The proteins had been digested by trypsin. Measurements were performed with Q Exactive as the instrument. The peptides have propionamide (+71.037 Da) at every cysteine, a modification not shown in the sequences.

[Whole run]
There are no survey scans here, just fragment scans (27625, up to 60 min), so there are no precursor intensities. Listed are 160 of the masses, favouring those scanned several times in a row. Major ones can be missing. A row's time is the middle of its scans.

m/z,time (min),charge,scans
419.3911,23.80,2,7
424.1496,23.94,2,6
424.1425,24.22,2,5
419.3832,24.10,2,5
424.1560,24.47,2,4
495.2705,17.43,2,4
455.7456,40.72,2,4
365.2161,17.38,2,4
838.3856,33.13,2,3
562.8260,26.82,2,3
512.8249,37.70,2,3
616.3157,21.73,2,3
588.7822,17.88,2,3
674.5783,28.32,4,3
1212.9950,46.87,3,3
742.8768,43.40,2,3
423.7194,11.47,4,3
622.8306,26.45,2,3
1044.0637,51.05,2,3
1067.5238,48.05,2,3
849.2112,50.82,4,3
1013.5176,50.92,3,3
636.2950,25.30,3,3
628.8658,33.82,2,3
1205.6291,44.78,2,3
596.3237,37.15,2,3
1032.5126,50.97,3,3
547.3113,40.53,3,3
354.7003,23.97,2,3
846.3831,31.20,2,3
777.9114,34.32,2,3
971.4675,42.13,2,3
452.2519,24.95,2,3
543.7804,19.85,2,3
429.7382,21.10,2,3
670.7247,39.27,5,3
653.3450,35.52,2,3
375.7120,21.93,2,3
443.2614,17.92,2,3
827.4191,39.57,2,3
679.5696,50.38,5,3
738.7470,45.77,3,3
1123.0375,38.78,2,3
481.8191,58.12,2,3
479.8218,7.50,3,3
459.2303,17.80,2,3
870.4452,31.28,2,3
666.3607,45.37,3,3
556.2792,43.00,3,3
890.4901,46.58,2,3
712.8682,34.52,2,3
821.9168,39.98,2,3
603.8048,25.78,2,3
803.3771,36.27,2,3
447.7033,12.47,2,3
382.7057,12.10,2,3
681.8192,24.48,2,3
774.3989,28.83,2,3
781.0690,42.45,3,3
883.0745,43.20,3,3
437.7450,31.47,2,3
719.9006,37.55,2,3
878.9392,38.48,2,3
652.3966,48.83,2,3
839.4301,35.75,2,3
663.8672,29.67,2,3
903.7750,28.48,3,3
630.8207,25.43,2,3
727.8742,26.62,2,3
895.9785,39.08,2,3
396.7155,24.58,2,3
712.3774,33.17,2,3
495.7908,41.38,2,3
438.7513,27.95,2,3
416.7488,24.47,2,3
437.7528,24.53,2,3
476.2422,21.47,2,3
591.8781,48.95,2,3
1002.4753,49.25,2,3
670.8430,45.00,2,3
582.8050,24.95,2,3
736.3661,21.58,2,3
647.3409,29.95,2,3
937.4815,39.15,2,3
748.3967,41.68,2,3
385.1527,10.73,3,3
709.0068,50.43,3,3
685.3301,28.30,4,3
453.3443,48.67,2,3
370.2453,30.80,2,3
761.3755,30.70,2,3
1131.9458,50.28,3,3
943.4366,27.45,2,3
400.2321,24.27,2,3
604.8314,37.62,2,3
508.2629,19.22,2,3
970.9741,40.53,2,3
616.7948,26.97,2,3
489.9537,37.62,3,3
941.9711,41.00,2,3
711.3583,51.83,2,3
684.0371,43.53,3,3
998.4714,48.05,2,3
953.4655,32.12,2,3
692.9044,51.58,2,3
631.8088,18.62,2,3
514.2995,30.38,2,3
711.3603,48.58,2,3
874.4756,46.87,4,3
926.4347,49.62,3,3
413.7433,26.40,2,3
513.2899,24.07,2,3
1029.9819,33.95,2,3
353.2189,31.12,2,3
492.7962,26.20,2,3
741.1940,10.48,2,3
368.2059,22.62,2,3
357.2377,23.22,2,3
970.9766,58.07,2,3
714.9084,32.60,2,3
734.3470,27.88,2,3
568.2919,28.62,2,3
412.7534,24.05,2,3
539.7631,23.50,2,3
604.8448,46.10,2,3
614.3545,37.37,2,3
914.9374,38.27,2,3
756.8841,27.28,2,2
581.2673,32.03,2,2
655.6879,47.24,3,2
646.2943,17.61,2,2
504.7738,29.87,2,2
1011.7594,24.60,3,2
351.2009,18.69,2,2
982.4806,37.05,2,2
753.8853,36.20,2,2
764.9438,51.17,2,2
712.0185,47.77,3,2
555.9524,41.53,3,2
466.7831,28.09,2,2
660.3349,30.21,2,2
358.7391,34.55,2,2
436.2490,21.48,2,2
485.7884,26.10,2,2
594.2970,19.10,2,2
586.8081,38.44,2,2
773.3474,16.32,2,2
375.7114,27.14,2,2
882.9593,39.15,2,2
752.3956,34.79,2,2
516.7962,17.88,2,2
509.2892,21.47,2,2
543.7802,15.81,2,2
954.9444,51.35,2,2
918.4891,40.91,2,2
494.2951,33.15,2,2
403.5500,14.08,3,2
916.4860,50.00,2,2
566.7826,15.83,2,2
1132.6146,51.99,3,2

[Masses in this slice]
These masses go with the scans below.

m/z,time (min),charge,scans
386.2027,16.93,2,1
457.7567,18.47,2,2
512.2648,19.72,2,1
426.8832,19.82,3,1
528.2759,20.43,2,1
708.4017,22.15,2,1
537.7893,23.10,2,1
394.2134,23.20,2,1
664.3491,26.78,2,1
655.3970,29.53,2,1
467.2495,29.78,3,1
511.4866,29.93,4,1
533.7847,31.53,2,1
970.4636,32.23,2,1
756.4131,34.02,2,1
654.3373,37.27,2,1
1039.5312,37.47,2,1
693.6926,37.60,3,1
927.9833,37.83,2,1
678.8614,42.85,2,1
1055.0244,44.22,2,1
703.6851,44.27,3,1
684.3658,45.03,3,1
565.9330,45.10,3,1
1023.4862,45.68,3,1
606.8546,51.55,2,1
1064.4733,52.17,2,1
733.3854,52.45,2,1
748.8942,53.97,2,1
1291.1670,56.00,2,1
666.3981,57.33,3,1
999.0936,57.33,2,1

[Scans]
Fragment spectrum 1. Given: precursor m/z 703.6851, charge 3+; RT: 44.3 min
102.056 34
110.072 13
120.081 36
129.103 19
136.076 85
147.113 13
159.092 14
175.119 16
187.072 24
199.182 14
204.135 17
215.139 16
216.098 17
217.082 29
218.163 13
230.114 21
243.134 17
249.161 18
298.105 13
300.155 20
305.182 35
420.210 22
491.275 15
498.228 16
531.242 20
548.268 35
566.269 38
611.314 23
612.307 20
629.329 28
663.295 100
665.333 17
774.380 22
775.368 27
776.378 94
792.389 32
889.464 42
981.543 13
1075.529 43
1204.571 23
Annotation:
147.11 → y1
204.14 → y2
305.18 → y3
420.21 → y4
548.27 → y5
663.30 → y6
776.38 → y7
889.46 → y8
1075.53 → y10
1204.57 → y11
230.11 → b2
629.33 → b6
792.39 → b7
129.10 → y1-H2O
531.24 → y5-NH3
498.23 → b5-H2O
611.31 → b6-H2O
774.38 → b7-H2O
775.37 → b7-NH3
187.07 → internal EG
215.14 → internal IE-CO
216.10 → internal NT
217.08 → internal DT
243.13 → internal IE
300.16 → internal IEG
102.06 → imm. E
136.08 → imm. Y
Suggested sequence: TQNTALYIEGELIDQDTGK
Confidence in the match: 0.99

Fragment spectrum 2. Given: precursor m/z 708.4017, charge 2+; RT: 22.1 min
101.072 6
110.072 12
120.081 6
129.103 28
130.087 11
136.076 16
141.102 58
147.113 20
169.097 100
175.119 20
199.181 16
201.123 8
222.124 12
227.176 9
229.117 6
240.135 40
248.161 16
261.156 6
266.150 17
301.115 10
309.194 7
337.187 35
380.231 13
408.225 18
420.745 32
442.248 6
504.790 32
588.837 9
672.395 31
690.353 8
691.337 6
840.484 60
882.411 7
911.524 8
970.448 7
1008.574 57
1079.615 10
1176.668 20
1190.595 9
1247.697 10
Annotation:
147.11 → y1
248.16 → y2
672.40 → y6
840.48 → y8
420.75 → y8 2+
911.52 → y9
1008.57 → y10
504.79 → y10 2+
1079.62 → y11
1176.67 → y12
588.84 → y12 2+
1247.70 → y13
169.10 → b2
240.14 → b3
337.19 → b4
408.23 → b5
129.10 → y1-H2O
130.09 → y1-NH3
222.12 → b3-H2O
141.10 → a2
309.19 → a4
380.23 → a5
201.12 → internal VE-CO
229.12 → internal VE
266.15 → internal PAP
Suggested sequence: APAPAPAPAPVVETK
Confidence in the match: 0.99

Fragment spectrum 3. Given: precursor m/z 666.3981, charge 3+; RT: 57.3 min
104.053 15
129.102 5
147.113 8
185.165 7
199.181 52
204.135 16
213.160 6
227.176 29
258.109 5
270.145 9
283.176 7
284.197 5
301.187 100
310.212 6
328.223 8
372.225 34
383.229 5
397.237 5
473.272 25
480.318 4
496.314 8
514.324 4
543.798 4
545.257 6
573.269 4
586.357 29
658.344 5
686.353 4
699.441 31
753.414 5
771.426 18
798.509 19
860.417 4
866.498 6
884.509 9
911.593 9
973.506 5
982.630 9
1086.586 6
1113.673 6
Annotation:
147.11 → y1
204.14 → y2
301.19 → y3
372.23 → y4
473.27 → y5
586.36 → y6
699.44 → y7
798.51 → y8
911.59 → y9
982.63 → y10
1113.67 → y11
227.18 → b2
328.22 → b3
514.32 → b5
771.43 → b8
884.51 → b9
1086.59 → b11
129.10 → y1-H2O
283.18 → y3-H2O
310.21 → b3-H2O
496.31 → b5-H2O
753.41 → b8-H2O
866.50 → b9-H2O
199.18 → a2
185.17 → internal LV-CO
213.16 → internal LV
258.11 → internal AAD
270.15 → internal TAP
284.20 → internal ALV
383.23 → internal LTAP
104.05 → imm. M
Suggested sequence: IITSVAADIMALVLLTAPGK
Confidence in the match: 0.99

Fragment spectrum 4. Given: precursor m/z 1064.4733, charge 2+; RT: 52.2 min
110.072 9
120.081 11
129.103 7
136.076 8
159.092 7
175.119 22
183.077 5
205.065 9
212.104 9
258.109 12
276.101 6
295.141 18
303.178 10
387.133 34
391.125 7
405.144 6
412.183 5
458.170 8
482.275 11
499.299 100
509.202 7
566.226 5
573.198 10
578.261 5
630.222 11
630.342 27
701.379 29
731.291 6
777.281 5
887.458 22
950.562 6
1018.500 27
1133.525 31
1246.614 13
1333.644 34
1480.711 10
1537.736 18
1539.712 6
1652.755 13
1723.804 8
Annotation:
175.12 → y1
303.18 → y2
499.30 → y4
630.34 → y5
701.38 → y6
887.46 → y7
1018.50 → y8
1133.53 → y9
1246.61 → y10
1333.64 → y11
1480.71 → y12
1537.74 → y13
1652.76 → y14
1723.80 → y15
258.11 → b3
405.14 → b4
482.28 → y4-NH3
183.08 → b2-H2O
387.13 → b4-H2O
412.18 → b5-CH4SO
458.17 → b5-H2O
573.20 → b6-H2O
630.22 → b7-H2O
205.07 → internal GM[Oxidation]
276.10 → internal AGM[Oxidation]
120.08 → imm. F
159.09 → imm. W
Suggested sequence: EAGM[Oxidation]ADGFSIDMWAMPVQR
Confidence in the match: 0.99

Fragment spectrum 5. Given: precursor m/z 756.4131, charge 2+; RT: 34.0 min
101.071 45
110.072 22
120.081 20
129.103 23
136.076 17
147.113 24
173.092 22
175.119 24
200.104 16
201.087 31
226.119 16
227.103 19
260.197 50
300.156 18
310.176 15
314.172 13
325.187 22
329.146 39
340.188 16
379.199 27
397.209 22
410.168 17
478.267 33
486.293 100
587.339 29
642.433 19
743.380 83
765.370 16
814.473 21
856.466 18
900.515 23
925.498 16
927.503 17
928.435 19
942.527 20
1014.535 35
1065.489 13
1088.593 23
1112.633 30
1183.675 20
Annotation:
147.11 → y1
260.20 → y2
486.29 → y4
587.34 → y5
814.47 → y7
942.53 → y8
1112.63 → y10
1183.68 → y11
201.09 → b2
329.15 → b3
129.10 → y1-H2O
925.50 → y8-NH3
173.09 → a2
340.19 → internal PEL
101.07 → imm. Q
Suggested sequence: AEQAGLQNLTPELK
Confidence in the match: 0.90

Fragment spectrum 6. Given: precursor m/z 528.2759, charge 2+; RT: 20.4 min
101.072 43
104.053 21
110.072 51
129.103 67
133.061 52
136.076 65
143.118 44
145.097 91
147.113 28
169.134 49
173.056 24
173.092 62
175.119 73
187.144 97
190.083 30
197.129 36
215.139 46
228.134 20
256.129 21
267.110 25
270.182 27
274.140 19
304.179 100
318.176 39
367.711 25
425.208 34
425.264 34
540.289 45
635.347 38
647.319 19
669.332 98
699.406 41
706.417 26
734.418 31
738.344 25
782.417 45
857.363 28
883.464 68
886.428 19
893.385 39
Annotation:
175.12 → y1
425.26 → y3
540.29 → y4
669.33 → y5
782.42 → y6
883.46 → y7
173.09 → b2
274.14 → b3
256.13 → b3-H2O
145.10 → a2
110.07 → imm. H
Suggested sequence: TATLEDIHR
Confidence in the match: 0.90

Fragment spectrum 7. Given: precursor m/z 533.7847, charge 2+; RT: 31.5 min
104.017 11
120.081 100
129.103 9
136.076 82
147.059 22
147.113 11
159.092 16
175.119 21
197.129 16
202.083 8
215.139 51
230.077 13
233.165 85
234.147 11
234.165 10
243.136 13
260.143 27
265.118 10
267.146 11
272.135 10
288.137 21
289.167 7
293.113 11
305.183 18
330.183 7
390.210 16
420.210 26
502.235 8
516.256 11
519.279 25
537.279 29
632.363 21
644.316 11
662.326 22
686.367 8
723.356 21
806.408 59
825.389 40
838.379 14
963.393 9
Annotation:
147.11 → y1
234.15 → y2
305.18 → y3
420.21 → y4
519.28 → y5
260.14 → y5 2+
632.36 → y6
806.41 → y7
129.10 → y1-H2O
233.17 → a2
288.14 → internal IC
502.24 → internal CIVD
120.08 → imm. F
Suggested sequence: FICIVDASK
Confidence in the match: 0.99

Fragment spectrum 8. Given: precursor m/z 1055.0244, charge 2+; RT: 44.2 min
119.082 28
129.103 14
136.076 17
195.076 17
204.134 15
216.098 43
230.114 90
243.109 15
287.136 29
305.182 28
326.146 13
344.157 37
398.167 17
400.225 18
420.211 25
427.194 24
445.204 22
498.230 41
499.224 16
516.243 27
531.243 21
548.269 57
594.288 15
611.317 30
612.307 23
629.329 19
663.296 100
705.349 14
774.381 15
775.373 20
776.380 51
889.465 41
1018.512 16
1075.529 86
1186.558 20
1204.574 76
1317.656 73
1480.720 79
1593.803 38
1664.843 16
The same neutral mass as scan 1, at another charge and at about the same time. Recurring here: scan 1's y3, y4, y5, y6, y7, y8, y10 and y11.
Annotation:
204.13 → y2
305.18 → y3
420.21 → y4
548.27 → y5
663.30 → y6
776.38 → y7
889.47 → y8
1018.51 → y9
1075.53 → y10
1204.57 → y11
1317.66 → y12
1480.72 → y13
1593.80 → y14
1664.84 → y15
230.11 → b2
344.16 → b3
445.20 → b4
516.24 → b5
629.33 → b6
129.10 → y1-H2O
531.24 → y5-NH3
1186.56 → y11-H2O
326.15 → b3-H2O
427.19 → b4-H2O
498.23 → b5-H2O
611.32 → b6-H2O
774.38 → b7-H2O
216.10 → internal NT
243.11 → internal QN
287.14 → internal NTA
136.08 → imm. Y
Suggested sequence: TQNTALYIEGELIDQDTGK
Confidence in the match: 0.99

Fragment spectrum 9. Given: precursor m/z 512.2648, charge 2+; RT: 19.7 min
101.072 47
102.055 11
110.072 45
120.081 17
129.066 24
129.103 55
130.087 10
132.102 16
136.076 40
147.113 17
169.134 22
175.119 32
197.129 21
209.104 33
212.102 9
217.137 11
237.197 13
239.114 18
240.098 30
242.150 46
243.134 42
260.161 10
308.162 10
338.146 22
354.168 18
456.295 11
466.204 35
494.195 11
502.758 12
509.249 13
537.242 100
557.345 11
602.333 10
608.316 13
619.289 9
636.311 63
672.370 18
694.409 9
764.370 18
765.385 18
Annotation:
132.10 → y1
260.16 → y2
209.10 → b2
338.15 → b3
466.20 → b4
537.24 → b5
636.31 → b6
764.37 → b7
242.15 → y2-H2O
243.13 → y2-NH3
619.29 → b6-NH3
509.25 → a5
608.32 → a6
101.07 → imm. Q
102.06 → imm. E
110.07 → imm. H
Suggested sequence: AHEQAVQQL
Confidence in the match: 0.99

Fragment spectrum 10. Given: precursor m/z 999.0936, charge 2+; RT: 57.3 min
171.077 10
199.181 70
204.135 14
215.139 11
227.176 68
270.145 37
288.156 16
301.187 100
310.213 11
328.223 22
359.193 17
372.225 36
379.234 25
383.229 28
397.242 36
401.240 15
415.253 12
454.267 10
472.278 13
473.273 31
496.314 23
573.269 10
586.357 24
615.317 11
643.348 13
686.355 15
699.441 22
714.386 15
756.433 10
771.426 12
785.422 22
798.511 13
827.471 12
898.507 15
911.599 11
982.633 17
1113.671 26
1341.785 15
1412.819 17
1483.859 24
The same neutral mass as scan 3, in a different charge state and at about the same time. Recurring here: scan 3's y4, y5, y6, y7, y8, y9, y10 and y11.
Annotation:
204.14 → y2
301.19 → y3
372.23 → y4
473.27 → y5
586.36 → y6
699.44 → y7
798.51 → y8
911.60 → y9
982.63 → y10
1113.67 → y11
1341.79 → y13
1412.82 → y14
1483.86 → y15
227.18 → b2
328.22 → b3
415.25 → b4
771.43 → b8
310.21 → b3-H2O
397.24 → b4-H2O
496.31 → b5-H2O
199.18 → a2
215.14 → internal IT
270.15 → internal TAP
288.16 → internal TSV
359.19 → internal TSVA
383.23 → internal LTAP
401.24 → internal ITSV
Suggested sequence: IITSVAADIMALVLLTAPGK
Confidence in the match: 0.99

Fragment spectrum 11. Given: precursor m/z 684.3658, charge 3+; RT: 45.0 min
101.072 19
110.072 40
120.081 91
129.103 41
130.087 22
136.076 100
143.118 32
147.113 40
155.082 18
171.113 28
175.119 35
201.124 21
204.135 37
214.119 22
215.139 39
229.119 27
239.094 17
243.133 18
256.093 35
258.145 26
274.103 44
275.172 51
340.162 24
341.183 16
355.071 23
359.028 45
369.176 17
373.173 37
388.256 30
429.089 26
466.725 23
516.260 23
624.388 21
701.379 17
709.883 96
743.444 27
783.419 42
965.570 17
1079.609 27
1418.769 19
Annotation:
147.11 → y1
204.14 → y2
275.17 → y3
388.26 → y4
624.39 → y6
965.57 → y9
1079.61 → y11
1418.77 → y15
709.88 → y15 2+
783.42 → y16 2+
229.12 → b2
129.10 → y1-H2O
130.09 → y1-NH3
258.15 → y3-NH3
369.18 → b4-H2O
201.12 → a2
143.12 → internal AV-CO
155.08 → internal PG
171.11 → internal AV
256.09 → internal N[Deamidated]SA-H2O
274.10 → internal N[Deamidated]SA
340.16 → internal PGGQ
373.17 → internal N[Deamidated]SAV
101.07 → imm. Q
110.07 → imm. H
120.08 → imm. F
Suggested sequence: LN[Deamidated]SAVFPGGQGGPLMHVIAGK
Confidence in the match: 0.98

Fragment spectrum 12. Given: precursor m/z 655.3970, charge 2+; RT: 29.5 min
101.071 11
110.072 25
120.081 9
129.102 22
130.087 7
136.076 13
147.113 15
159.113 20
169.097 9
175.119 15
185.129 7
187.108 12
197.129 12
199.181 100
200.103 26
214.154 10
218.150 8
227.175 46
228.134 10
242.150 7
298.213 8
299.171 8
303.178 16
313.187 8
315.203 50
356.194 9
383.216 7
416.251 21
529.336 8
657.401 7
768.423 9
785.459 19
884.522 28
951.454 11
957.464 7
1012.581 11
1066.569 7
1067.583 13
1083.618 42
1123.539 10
Annotation:
147.11 → y1
218.15 → y2
315.20 → y3
416.25 → y4
529.34 → y5
785.46 → y7
884.52 → y8
1012.58 → y9
1083.62 → y10
227.18 → b2
298.21 → b3
129.10 → y1-H2O
130.09 → y1-NH3
768.42 → y7-NH3
199.18 → a2
169.10 → internal PA
185.13 → internal IA
200.10 → internal AQ
214.15 → internal QL-CO
228.13 → internal QV
242.15 → internal QL
299.17 → internal AQV
313.19 → internal IAQ
356.19 → internal QVQ
101.07 → imm. Q
Suggested sequence: LIAQVQQLTPAK
Confidence in the match: 0.99

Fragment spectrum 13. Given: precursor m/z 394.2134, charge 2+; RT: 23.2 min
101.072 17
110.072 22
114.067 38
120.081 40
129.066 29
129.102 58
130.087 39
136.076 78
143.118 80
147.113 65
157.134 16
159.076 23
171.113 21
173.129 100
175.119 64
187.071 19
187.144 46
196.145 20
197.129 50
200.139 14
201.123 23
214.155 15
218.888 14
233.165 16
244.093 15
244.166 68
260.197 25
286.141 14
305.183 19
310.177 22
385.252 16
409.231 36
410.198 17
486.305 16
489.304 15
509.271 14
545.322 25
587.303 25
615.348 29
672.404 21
Annotation:
147.11 → y1
244.17 → y2
587.30 → y5
201.12 → b2
129.10 → y1-H2O
130.09 → y1-NH3
173.13 → a2
Suggested sequence: SLDDLPK
Confidence in the match: 0.90

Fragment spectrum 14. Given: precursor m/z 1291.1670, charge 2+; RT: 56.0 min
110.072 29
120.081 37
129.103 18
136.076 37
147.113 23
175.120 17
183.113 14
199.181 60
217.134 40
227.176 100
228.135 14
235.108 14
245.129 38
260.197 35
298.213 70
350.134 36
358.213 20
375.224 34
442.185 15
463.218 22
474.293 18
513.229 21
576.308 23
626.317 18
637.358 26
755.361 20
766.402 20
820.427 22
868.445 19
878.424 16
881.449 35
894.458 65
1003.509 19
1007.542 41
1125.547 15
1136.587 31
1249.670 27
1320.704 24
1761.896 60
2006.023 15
Annotation:
147.11 → y1
260.20 → y2
375.22 → y3
474.29 → y4
637.36 → y5
766.40 → y6
894.46 → y8
1007.54 → y9
1136.59 → y10
1249.67 → y11
1320.70 → y12
1761.90 → y16
881.45 → y16 2+
2006.02 → y18
1003.51 → y18 2+
227.18 → b2
298.21 → b3
576.31 → b5
820.43 → b7
129.10 → y1-H2O
199.18 → a2
217.13 → internal PF-CO
235.11 → internal AY
245.13 → internal PF
350.13 → internal AYD
463.22 → internal LAYD
513.23 → internal PSEQA
626.32 → internal PSEQAL
120.08 → imm. F
136.08 → imm. Y
Suggested sequence: LLAYDPFPSEQALELGAEYVDLK
Confidence in the match: 0.90

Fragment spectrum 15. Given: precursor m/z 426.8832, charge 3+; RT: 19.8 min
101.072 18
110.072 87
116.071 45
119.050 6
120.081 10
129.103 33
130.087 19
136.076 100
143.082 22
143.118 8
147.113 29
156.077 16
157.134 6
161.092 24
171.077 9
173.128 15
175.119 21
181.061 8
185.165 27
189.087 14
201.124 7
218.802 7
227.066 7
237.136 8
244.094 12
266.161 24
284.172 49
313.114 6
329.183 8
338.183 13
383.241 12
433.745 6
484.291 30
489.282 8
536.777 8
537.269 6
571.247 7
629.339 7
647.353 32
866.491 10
Annotation:
147.11 → y1
284.17 → y2
383.24 → y3
484.29 → y4
647.35 → y5
189.09 → b2
129.10 → y1-H2O
130.09 → y1-NH3
266.16 → y2-H2O
629.34 → y5-H2O
536.78 → y9-H2O 2+
537.27 → y9-NH3 2+
171.08 → b2-H2O
161.09 → a2
173.13 → internal SL-CO
201.12 → internal SL
237.14 → internal VH
244.09 → internal QD
338.18 → internal TVH
101.07 → imm. Q
110.07 → imm. H
136.08 → imm. Y
Suggested sequence: STQDSLYTVHK
Confidence in the match: 0.99

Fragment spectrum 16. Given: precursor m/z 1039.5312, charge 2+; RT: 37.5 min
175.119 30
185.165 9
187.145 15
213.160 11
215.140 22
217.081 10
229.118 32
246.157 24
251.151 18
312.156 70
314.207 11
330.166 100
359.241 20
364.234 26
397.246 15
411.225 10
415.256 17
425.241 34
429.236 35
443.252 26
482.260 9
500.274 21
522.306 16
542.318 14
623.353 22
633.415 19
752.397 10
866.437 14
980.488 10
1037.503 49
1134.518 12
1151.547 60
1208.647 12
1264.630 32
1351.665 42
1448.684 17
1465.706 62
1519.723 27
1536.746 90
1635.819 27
Annotation:
175.12 → y1
246.16 → y2
359.24 → y3
522.31 → y4
623.35 → y5
752.40 → y6
866.44 → y7
980.49 → y8
1037.50 → y9
1151.55 → y10
1264.63 → y11
1351.67 → y12
1465.71 → y13
1536.75 → y14
1635.82 → y15
229.12 → b2
330.17 → b3
443.25 → b4
542.32 → b5
1134.52 → y10-NH3
1448.68 → y13-NH3
1519.72 → y14-NH3
312.16 → b3-H2O
425.24 → b4-H2O
415.26 → a4
185.17 → internal LV-CO
187.15 → internal TL-CO
213.16 → internal LV
215.14 → internal TL
217.08 → internal DT
314.21 → internal TLV
429.24 → internal DTLV
Suggested sequence: IDTLVANSLNGNNETYLAR
Confidence in the match: 0.99

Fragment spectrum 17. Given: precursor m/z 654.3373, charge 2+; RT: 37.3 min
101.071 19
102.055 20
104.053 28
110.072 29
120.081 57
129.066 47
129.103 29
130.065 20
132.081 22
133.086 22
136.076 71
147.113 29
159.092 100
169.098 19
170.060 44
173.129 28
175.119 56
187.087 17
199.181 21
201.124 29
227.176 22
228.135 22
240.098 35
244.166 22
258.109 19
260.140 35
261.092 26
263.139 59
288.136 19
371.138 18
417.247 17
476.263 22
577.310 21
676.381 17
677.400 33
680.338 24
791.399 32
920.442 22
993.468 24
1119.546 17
Annotation:
147.11 → y1
417.25 → y4
677.40 → y6
258.11 → b2
129.10 → y1-H2O
201.12 → y2-NH3
240.10 → b2-H2O
371.14 → b3-H2O
102.06 → a1
101.07 → imm. Q
104.05 → imm. M
120.08 → imm. F
Suggested sequence: EQMEIFIQAAK
Confidence in the match: 0.90

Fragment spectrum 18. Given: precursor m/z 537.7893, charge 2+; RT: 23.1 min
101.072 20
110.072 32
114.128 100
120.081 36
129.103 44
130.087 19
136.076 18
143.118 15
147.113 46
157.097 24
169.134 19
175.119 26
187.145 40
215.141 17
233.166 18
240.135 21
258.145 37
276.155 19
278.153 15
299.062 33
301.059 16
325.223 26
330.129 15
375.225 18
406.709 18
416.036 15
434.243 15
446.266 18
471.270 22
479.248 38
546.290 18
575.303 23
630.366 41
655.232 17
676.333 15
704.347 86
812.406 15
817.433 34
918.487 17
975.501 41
Annotation:
147.11 → y1
276.16 → y2
375.23 → y3
446.27 → y4
575.30 → y5
704.35 → y6
817.43 → y7
918.49 → y8
975.50 → y9
157.10 → b2
258.15 → b3
130.09 → y1-NH3
479.25 → y9-H2O 2+
240.14 → b3-H2O
129.10 → a2
187.15 → internal TI-CO
215.14 → internal TI
330.13 → internal EEA
Suggested sequence: VGTIEEAVEK
Confidence in the match: 0.99

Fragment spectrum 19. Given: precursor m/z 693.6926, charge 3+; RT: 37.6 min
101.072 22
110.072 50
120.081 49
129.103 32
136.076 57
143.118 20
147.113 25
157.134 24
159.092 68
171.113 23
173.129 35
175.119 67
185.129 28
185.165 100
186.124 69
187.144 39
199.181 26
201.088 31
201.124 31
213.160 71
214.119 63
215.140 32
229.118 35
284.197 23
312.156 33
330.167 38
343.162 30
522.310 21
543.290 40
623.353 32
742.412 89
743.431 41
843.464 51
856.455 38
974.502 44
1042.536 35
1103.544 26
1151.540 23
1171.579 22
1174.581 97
Annotation:
175.12 → y1
522.31 → y4
623.35 → y5
1151.54 → y10
229.12 → b2
330.17 → b3
312.16 → b3-H2O
201.12 → a2
284.20 → internal LVA
136.08 → imm. Y
Suggested sequence: IDTLVANSLNGNNETYLAR with an M+1 precursor
Confidence in the match: 0.90

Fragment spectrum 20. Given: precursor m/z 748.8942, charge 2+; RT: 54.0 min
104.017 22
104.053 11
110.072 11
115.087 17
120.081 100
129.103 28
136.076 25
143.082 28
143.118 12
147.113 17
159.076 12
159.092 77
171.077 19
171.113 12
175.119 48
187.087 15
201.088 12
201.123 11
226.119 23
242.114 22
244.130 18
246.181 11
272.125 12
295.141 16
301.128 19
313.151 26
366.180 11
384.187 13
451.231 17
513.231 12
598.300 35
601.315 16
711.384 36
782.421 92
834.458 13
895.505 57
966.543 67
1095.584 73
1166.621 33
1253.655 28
Annotation:
175.12 → y1
451.23 → y3
598.30 → y4
711.38 → y5
782.42 → y6
895.51 → y7
966.54 → y8
1095.58 → y9
1166.62 → y10
1253.66 → y11
143.08 → b2
244.13 → b3
226.12 → b3-H2O
313.15 → b4-H2O
384.19 → b5-H2O
513.23 → b6-H2O
115.09 → a2
159.08 → internal SA
201.09 → internal AE
272.13 → internal AEA
120.08 → imm. F
Suggested sequence: AATSAEAIALFFER
Confidence in the match: 0.99

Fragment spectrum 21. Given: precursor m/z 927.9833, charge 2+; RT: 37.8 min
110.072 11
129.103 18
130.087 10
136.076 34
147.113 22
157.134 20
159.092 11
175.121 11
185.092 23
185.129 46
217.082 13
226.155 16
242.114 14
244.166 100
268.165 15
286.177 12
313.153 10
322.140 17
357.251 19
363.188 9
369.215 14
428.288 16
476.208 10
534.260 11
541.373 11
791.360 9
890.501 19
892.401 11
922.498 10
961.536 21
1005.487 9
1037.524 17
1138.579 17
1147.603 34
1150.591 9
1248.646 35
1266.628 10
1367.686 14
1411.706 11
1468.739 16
Annotation:
147.11 → y1
244.17 → y2
357.25 → y3
428.29 → y4
541.37 → y5
890.50 → y8
961.54 → y9
1147.60 → y11
1248.65 → y12
1411.71 → y13
1468.74 → y14
185.13 → b2
286.18 → b3
129.10 → y1-H2O
130.09 → y1-NH3
226.16 → y2-H2O
268.17 → b3-H2O
369.22 → b4-H2O
157.13 → a2
322.14 → internal TGY
136.08 → imm. Y
Suggested sequence: IATTGYTGEAGYEIALPK
Confidence in the match: 0.99

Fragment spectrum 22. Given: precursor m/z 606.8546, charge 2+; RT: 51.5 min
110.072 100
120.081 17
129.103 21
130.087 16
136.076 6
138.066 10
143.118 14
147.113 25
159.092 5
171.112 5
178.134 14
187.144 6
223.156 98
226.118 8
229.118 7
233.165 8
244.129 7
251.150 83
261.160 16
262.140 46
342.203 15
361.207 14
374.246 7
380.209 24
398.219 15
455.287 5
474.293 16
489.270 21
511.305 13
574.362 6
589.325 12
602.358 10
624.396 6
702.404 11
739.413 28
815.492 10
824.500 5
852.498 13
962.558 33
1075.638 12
Annotation:
147.11 → y1
262.14 → y2
361.21 → y3
474.29 → y4
589.33 → y5
702.40 → y6
815.49 → y7
962.56 → y8
1075.64 → y9
251.15 → b2
398.22 → b3
511.31 → b4
739.41 → b6
852.50 → b7
129.10 → y1-H2O
130.09 → y1-NH3
244.13 → y2-H2O
380.21 → b3-H2O
223.16 → a2
824.50 → a7
229.12 → internal LD
233.17 → internal LF-CO
261.16 → internal LF
342.20 → internal LLD
374.25 → internal LFL
455.29 → internal LLDL
489.27 → internal FLLD
110.07 → imm. H
120.08 → imm. F
Suggested sequence: HLFLLDLVDK
Confidence in the match: 0.99

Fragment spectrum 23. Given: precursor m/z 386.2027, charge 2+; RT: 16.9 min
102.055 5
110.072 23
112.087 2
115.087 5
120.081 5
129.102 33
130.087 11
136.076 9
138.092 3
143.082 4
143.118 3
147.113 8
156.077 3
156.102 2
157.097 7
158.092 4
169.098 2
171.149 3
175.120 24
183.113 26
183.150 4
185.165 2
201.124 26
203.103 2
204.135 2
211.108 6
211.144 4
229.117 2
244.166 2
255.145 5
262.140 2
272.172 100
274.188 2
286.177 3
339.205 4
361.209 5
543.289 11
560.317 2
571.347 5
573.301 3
Annotation:
175.12 → y1
272.17 → y2
543.29 → y5
229.12 → b2
158.09 → y1-NH3
255.15 → y2-NH3
211.11 → b2-H2O
102.06 → a1
201.12 → a2
129.10 → internal VG-CO
157.10 → internal VG
112.09 → imm. R-NH3
Suggested sequence: EVGVDPR
Confidence in the match: 0.40
Alternative assignments: other, 0.60

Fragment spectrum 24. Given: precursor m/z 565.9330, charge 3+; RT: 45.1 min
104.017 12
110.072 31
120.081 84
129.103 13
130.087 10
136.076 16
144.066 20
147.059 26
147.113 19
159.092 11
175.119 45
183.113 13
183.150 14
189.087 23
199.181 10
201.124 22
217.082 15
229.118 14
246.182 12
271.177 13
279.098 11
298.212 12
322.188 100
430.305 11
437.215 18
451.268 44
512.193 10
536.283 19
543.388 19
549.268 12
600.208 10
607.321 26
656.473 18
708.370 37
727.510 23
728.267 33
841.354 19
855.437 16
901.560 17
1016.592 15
Annotation:
175.12 → y1
322.19 → y2
437.22 → y3
536.28 → y4
607.32 → y5
708.37 → y6
855.44 → y7
217.08 → b2
600.21 → b5
728.27 → b6
841.35 → b7
189.09 → a2
512.19 → internal DMHQ
110.07 → imm. H
120.08 → imm. F
Suggested sequence: DTDMHQIFTAVDFR
Confidence in the match: 0.99
Probably co-isolated: LDCAILALVK/2 at m/z 565.34, with y1 147.11, b2 229.12, y2 246.18, y4 430.31, y5 543.39, y6 656.47, y7 727.51, y8 901.56

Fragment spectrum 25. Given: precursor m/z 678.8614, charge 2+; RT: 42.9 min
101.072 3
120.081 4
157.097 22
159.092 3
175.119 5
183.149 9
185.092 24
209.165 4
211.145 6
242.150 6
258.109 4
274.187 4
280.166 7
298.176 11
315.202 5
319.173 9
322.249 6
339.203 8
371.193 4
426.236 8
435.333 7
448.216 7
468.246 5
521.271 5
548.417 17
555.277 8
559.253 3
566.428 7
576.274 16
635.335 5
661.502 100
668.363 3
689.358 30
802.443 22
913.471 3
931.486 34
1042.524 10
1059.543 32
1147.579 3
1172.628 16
Annotation:
175.12 → y1
319.17 → y3
448.22 → y4
576.27 → y5
689.36 → y6
802.44 → y7
931.49 → y8
1059.54 → y9
1172.63 → y10
185.09 → b2
298.18 → b3
426.24 → b4
555.28 → b5
668.36 → b6
559.25 → y5-NH3
913.47 → y8-H2O
1042.52 → y9-NH3
521.27 → y9-H2O 2+
280.17 → b3-H2O
157.10 → a2
183.15 → internal PL-CO
211.15 → internal PL
242.15 → internal LQ
258.11 → internal QE
339.20 → internal PLQ
371.19 → internal LQE
468.25 → internal PLQE
101.07 → imm. Q
Suggested sequence: SPLQEILQESGR
Confidence in the match: 0.99

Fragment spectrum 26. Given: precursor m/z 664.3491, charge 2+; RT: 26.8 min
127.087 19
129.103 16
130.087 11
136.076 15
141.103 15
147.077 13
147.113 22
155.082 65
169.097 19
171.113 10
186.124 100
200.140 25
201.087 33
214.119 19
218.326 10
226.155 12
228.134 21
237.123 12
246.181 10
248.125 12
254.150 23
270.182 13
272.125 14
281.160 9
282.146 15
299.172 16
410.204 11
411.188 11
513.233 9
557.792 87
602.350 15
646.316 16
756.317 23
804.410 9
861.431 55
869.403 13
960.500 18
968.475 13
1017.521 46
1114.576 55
Annotation:
147.11 → y1
246.18 → y2
602.35 → y5
804.41 → y7
861.43 → y8
960.50 → y9
1017.52 → y10
1114.58 → y11
557.79 → y11 2+
214.12 → b2
129.10 → y1-H2O
130.09 → y1-NH3
186.12 → a2
127.09 → internal PG-CO
155.08 → internal PG
254.15 → internal VPG
513.23 → internal PGVGSD
Suggested sequence: NVPGVGSDQDLVK
Confidence in the match: 0.99

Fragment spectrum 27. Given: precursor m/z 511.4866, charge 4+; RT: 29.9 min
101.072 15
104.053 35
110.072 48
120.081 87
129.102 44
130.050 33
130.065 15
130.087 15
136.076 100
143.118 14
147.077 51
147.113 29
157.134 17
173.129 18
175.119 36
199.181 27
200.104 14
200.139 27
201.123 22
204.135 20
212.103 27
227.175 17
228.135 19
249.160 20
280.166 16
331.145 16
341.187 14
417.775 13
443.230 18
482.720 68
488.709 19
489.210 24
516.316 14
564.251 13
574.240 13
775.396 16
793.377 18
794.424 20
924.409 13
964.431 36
Annotation:
147.11 → y1
204.14 → y2
964.43 → y8
482.72 → y8 2+
564.25 → y9 2+
200.10 → b2
331.15 → b3
129.10 → y1-H2O
130.09 → y1-NH3
574.24 → b5-H2O
101.07 → a1
200.14 → internal NL-CO
212.10 → internal NP
228.14 → internal NL
104.05 → imm. M
110.07 → imm. H
120.08 → imm. F
136.08 → imm. Y
Suggested sequence: QAMFNPNLYPEEHMHGK
Confidence in the match: 0.90

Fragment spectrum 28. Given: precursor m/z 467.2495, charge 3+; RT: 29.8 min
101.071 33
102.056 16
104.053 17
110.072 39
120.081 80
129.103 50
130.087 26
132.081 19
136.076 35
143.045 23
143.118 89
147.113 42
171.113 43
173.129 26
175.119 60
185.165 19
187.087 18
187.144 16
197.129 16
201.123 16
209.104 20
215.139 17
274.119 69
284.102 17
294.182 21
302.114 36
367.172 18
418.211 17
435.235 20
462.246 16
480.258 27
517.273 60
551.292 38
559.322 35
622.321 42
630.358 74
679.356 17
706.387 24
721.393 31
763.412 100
Annotation:
147.11 → y1
294.18 → y2
622.32 → y5
721.39 → y6
209.10 → b2
367.17 → b4
480.26 → b5
551.29 → b6
679.36 → b7
129.10 → y1-H2O
130.09 → y1-NH3
462.25 → b5-H2O
101.07 → imm. Q
102.06 → imm. E
110.07 → imm. H
120.08 → imm. F
Suggested sequence: AHGTIAQVAEQFK
Confidence in the match: 0.99

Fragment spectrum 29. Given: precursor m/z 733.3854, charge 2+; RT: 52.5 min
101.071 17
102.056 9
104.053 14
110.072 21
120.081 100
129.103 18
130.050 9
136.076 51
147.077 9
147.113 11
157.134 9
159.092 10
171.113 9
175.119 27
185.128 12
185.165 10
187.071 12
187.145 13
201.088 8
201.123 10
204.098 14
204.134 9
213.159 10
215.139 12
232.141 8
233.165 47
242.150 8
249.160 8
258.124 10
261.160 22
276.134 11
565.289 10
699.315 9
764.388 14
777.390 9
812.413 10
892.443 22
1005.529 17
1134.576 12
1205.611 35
Annotation:
175.12 → y1
565.29 → y4
764.39 → y6
892.44 → y7
1005.53 → y8
1134.58 → y9
1205.61 → y10
261.16 → b2
233.17 → a2
157.13 → internal IA-CO
185.13 → internal IA
201.09 → internal AE
242.15 → internal LQ
276.13 → internal AFG
101.07 → imm. Q
102.06 → imm. E
120.08 → imm. F
159.09 → imm. W
Suggested sequence: FIAELQQAFGWR
Confidence in the match: 0.99

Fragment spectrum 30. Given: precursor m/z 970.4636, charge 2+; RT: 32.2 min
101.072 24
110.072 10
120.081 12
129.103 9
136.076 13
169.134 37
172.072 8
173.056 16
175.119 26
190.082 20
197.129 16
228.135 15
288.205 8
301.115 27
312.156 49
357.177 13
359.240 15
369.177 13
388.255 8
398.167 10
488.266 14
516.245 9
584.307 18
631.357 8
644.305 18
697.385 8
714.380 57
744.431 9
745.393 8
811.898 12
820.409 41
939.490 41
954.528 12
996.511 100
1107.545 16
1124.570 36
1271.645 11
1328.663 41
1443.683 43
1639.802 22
Annotation:
175.12 → y1
288.21 → y2
359.24 → y3
714.38 → y6
939.49 → y8
996.51 → y9
1124.57 → y10
1271.65 → y11
1328.66 → y12
1443.68 → y13
1639.80 → y15
820.41 → y15 2+
173.06 → b2
301.12 → b3
398.17 → b4
1107.55 → y10-NH3
811.90 → y15-NH3 2+
169.13 → internal PV-CO
197.13 → internal PV
312.16 → internal PVD
369.18 → internal PVDG
516.25 → internal PVDGF
644.31 → internal PVDGFQ
101.07 → imm. Q
120.08 → imm. F
Suggested sequence: DGQPVDGFQGPQPEEAIR
Confidence in the match: 0.99

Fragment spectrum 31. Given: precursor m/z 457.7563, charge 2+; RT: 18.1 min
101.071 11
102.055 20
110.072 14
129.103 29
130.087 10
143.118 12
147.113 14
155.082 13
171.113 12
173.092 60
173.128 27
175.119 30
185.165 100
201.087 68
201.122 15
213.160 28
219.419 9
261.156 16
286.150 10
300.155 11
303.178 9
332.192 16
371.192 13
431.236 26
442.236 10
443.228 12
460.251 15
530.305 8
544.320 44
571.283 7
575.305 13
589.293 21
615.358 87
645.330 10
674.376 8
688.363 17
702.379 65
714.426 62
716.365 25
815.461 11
Annotation:
175.12 → y1
303.18 → y2
431.24 → y3
544.32 → y4
615.36 → y5
714.43 → y6
201.09 → b2
300.16 → b3
371.19 → b4
286.15 → y2-NH3
173.09 → a2
143.12 → internal VA-CO
171.11 → internal VA
101.07 → imm. Q
102.06 → imm. E
Suggested sequence: AEVALQQR
Confidence in the match: 0.99

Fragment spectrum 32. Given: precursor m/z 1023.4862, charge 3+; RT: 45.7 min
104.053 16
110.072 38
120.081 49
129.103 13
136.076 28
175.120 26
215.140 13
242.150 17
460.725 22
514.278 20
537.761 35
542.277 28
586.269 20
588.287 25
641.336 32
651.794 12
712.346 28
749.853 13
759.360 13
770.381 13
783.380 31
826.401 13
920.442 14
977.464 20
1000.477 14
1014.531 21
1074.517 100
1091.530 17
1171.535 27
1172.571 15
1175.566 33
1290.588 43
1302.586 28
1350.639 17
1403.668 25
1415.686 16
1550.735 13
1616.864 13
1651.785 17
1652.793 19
Annotation:
175.12 → y1
712.35 → y6
783.38 → y7
920.44 → y8
460.73 → y8 2+
977.46 → y9
1074.52 → y10
537.76 → y10 2+
1175.57 → y11
588.29 → y11 2+
1290.59 → y12
1403.67 → y13
1550.74 → y14
1651.79 → y15
826.40 → y15 2+
242.15 → b3
542.28 → b5
641.34 → b6
770.38 → b7
514.28 → a5
215.14 → internal IT
104.05 → imm. M
110.07 → imm. H
120.08 → imm. F
136.08 → imm. Y
1652.79 → y15 isotope
Suggested sequence: IGAYHVETDNGM[Oxidation]ITFLDTPGHAAFTSMR
Confidence in the match: 0.99

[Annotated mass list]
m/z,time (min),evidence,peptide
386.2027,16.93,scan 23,EVGVDPR (only a guess)
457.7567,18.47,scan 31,AEVALQQR
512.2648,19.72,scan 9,AHEQAVQQL
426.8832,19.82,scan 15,STQDSLYTVHK
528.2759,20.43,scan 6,TATLEDIHR
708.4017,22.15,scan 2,APAPAPAPAPVVETK
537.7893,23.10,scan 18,VGTIEEAVEK
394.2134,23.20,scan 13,SLDDLPK
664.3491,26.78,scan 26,NVPGVGSDQDLVK
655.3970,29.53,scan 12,LIAQVQQLTPAK
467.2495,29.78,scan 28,AHGTIAQVAEQFK
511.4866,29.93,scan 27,QAMFNPNLYPEEHMHGK
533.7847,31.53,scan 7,FICIVDASK
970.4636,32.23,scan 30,DGQPVDGFQGPQPEEAIR
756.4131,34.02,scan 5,AEQAGLQNLTPELK
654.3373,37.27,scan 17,EQMEIFIQAAK
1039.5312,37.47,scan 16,IDTLVANSLNGNNETYLAR
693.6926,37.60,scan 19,IDTLVANSLNGNNETYLAR with an M+1 precursor
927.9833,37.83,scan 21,IATTGYTGEAGYEIALPK
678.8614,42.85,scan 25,SPLQEILQESGR
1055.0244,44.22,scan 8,TQNTALYIEGELIDQDTGK
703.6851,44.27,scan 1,TQNTALYIEGELIDQDTGK
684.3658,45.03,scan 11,LN[Deamidated]SAVFPGGQGGPLMHVIAGK
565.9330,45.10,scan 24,DTDMHQIFTAVDFR
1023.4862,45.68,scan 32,IGAYHVETDNGM[Oxidation]ITFLDTPGHAAFTSMR
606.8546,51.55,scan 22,HLFLLDLVDK
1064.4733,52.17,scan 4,EAGM[Oxidation]ADGFSIDMWAMPVQR
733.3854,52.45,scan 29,FIAELQQAFGWR
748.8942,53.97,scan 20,AATSAEAIALFFER
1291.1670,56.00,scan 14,LLAYDPFPSEQALELGAEYVDLK
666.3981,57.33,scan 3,IITSVAADIMALVLLTAPGK
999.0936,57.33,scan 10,IITSVAADIMALVLLTAPGK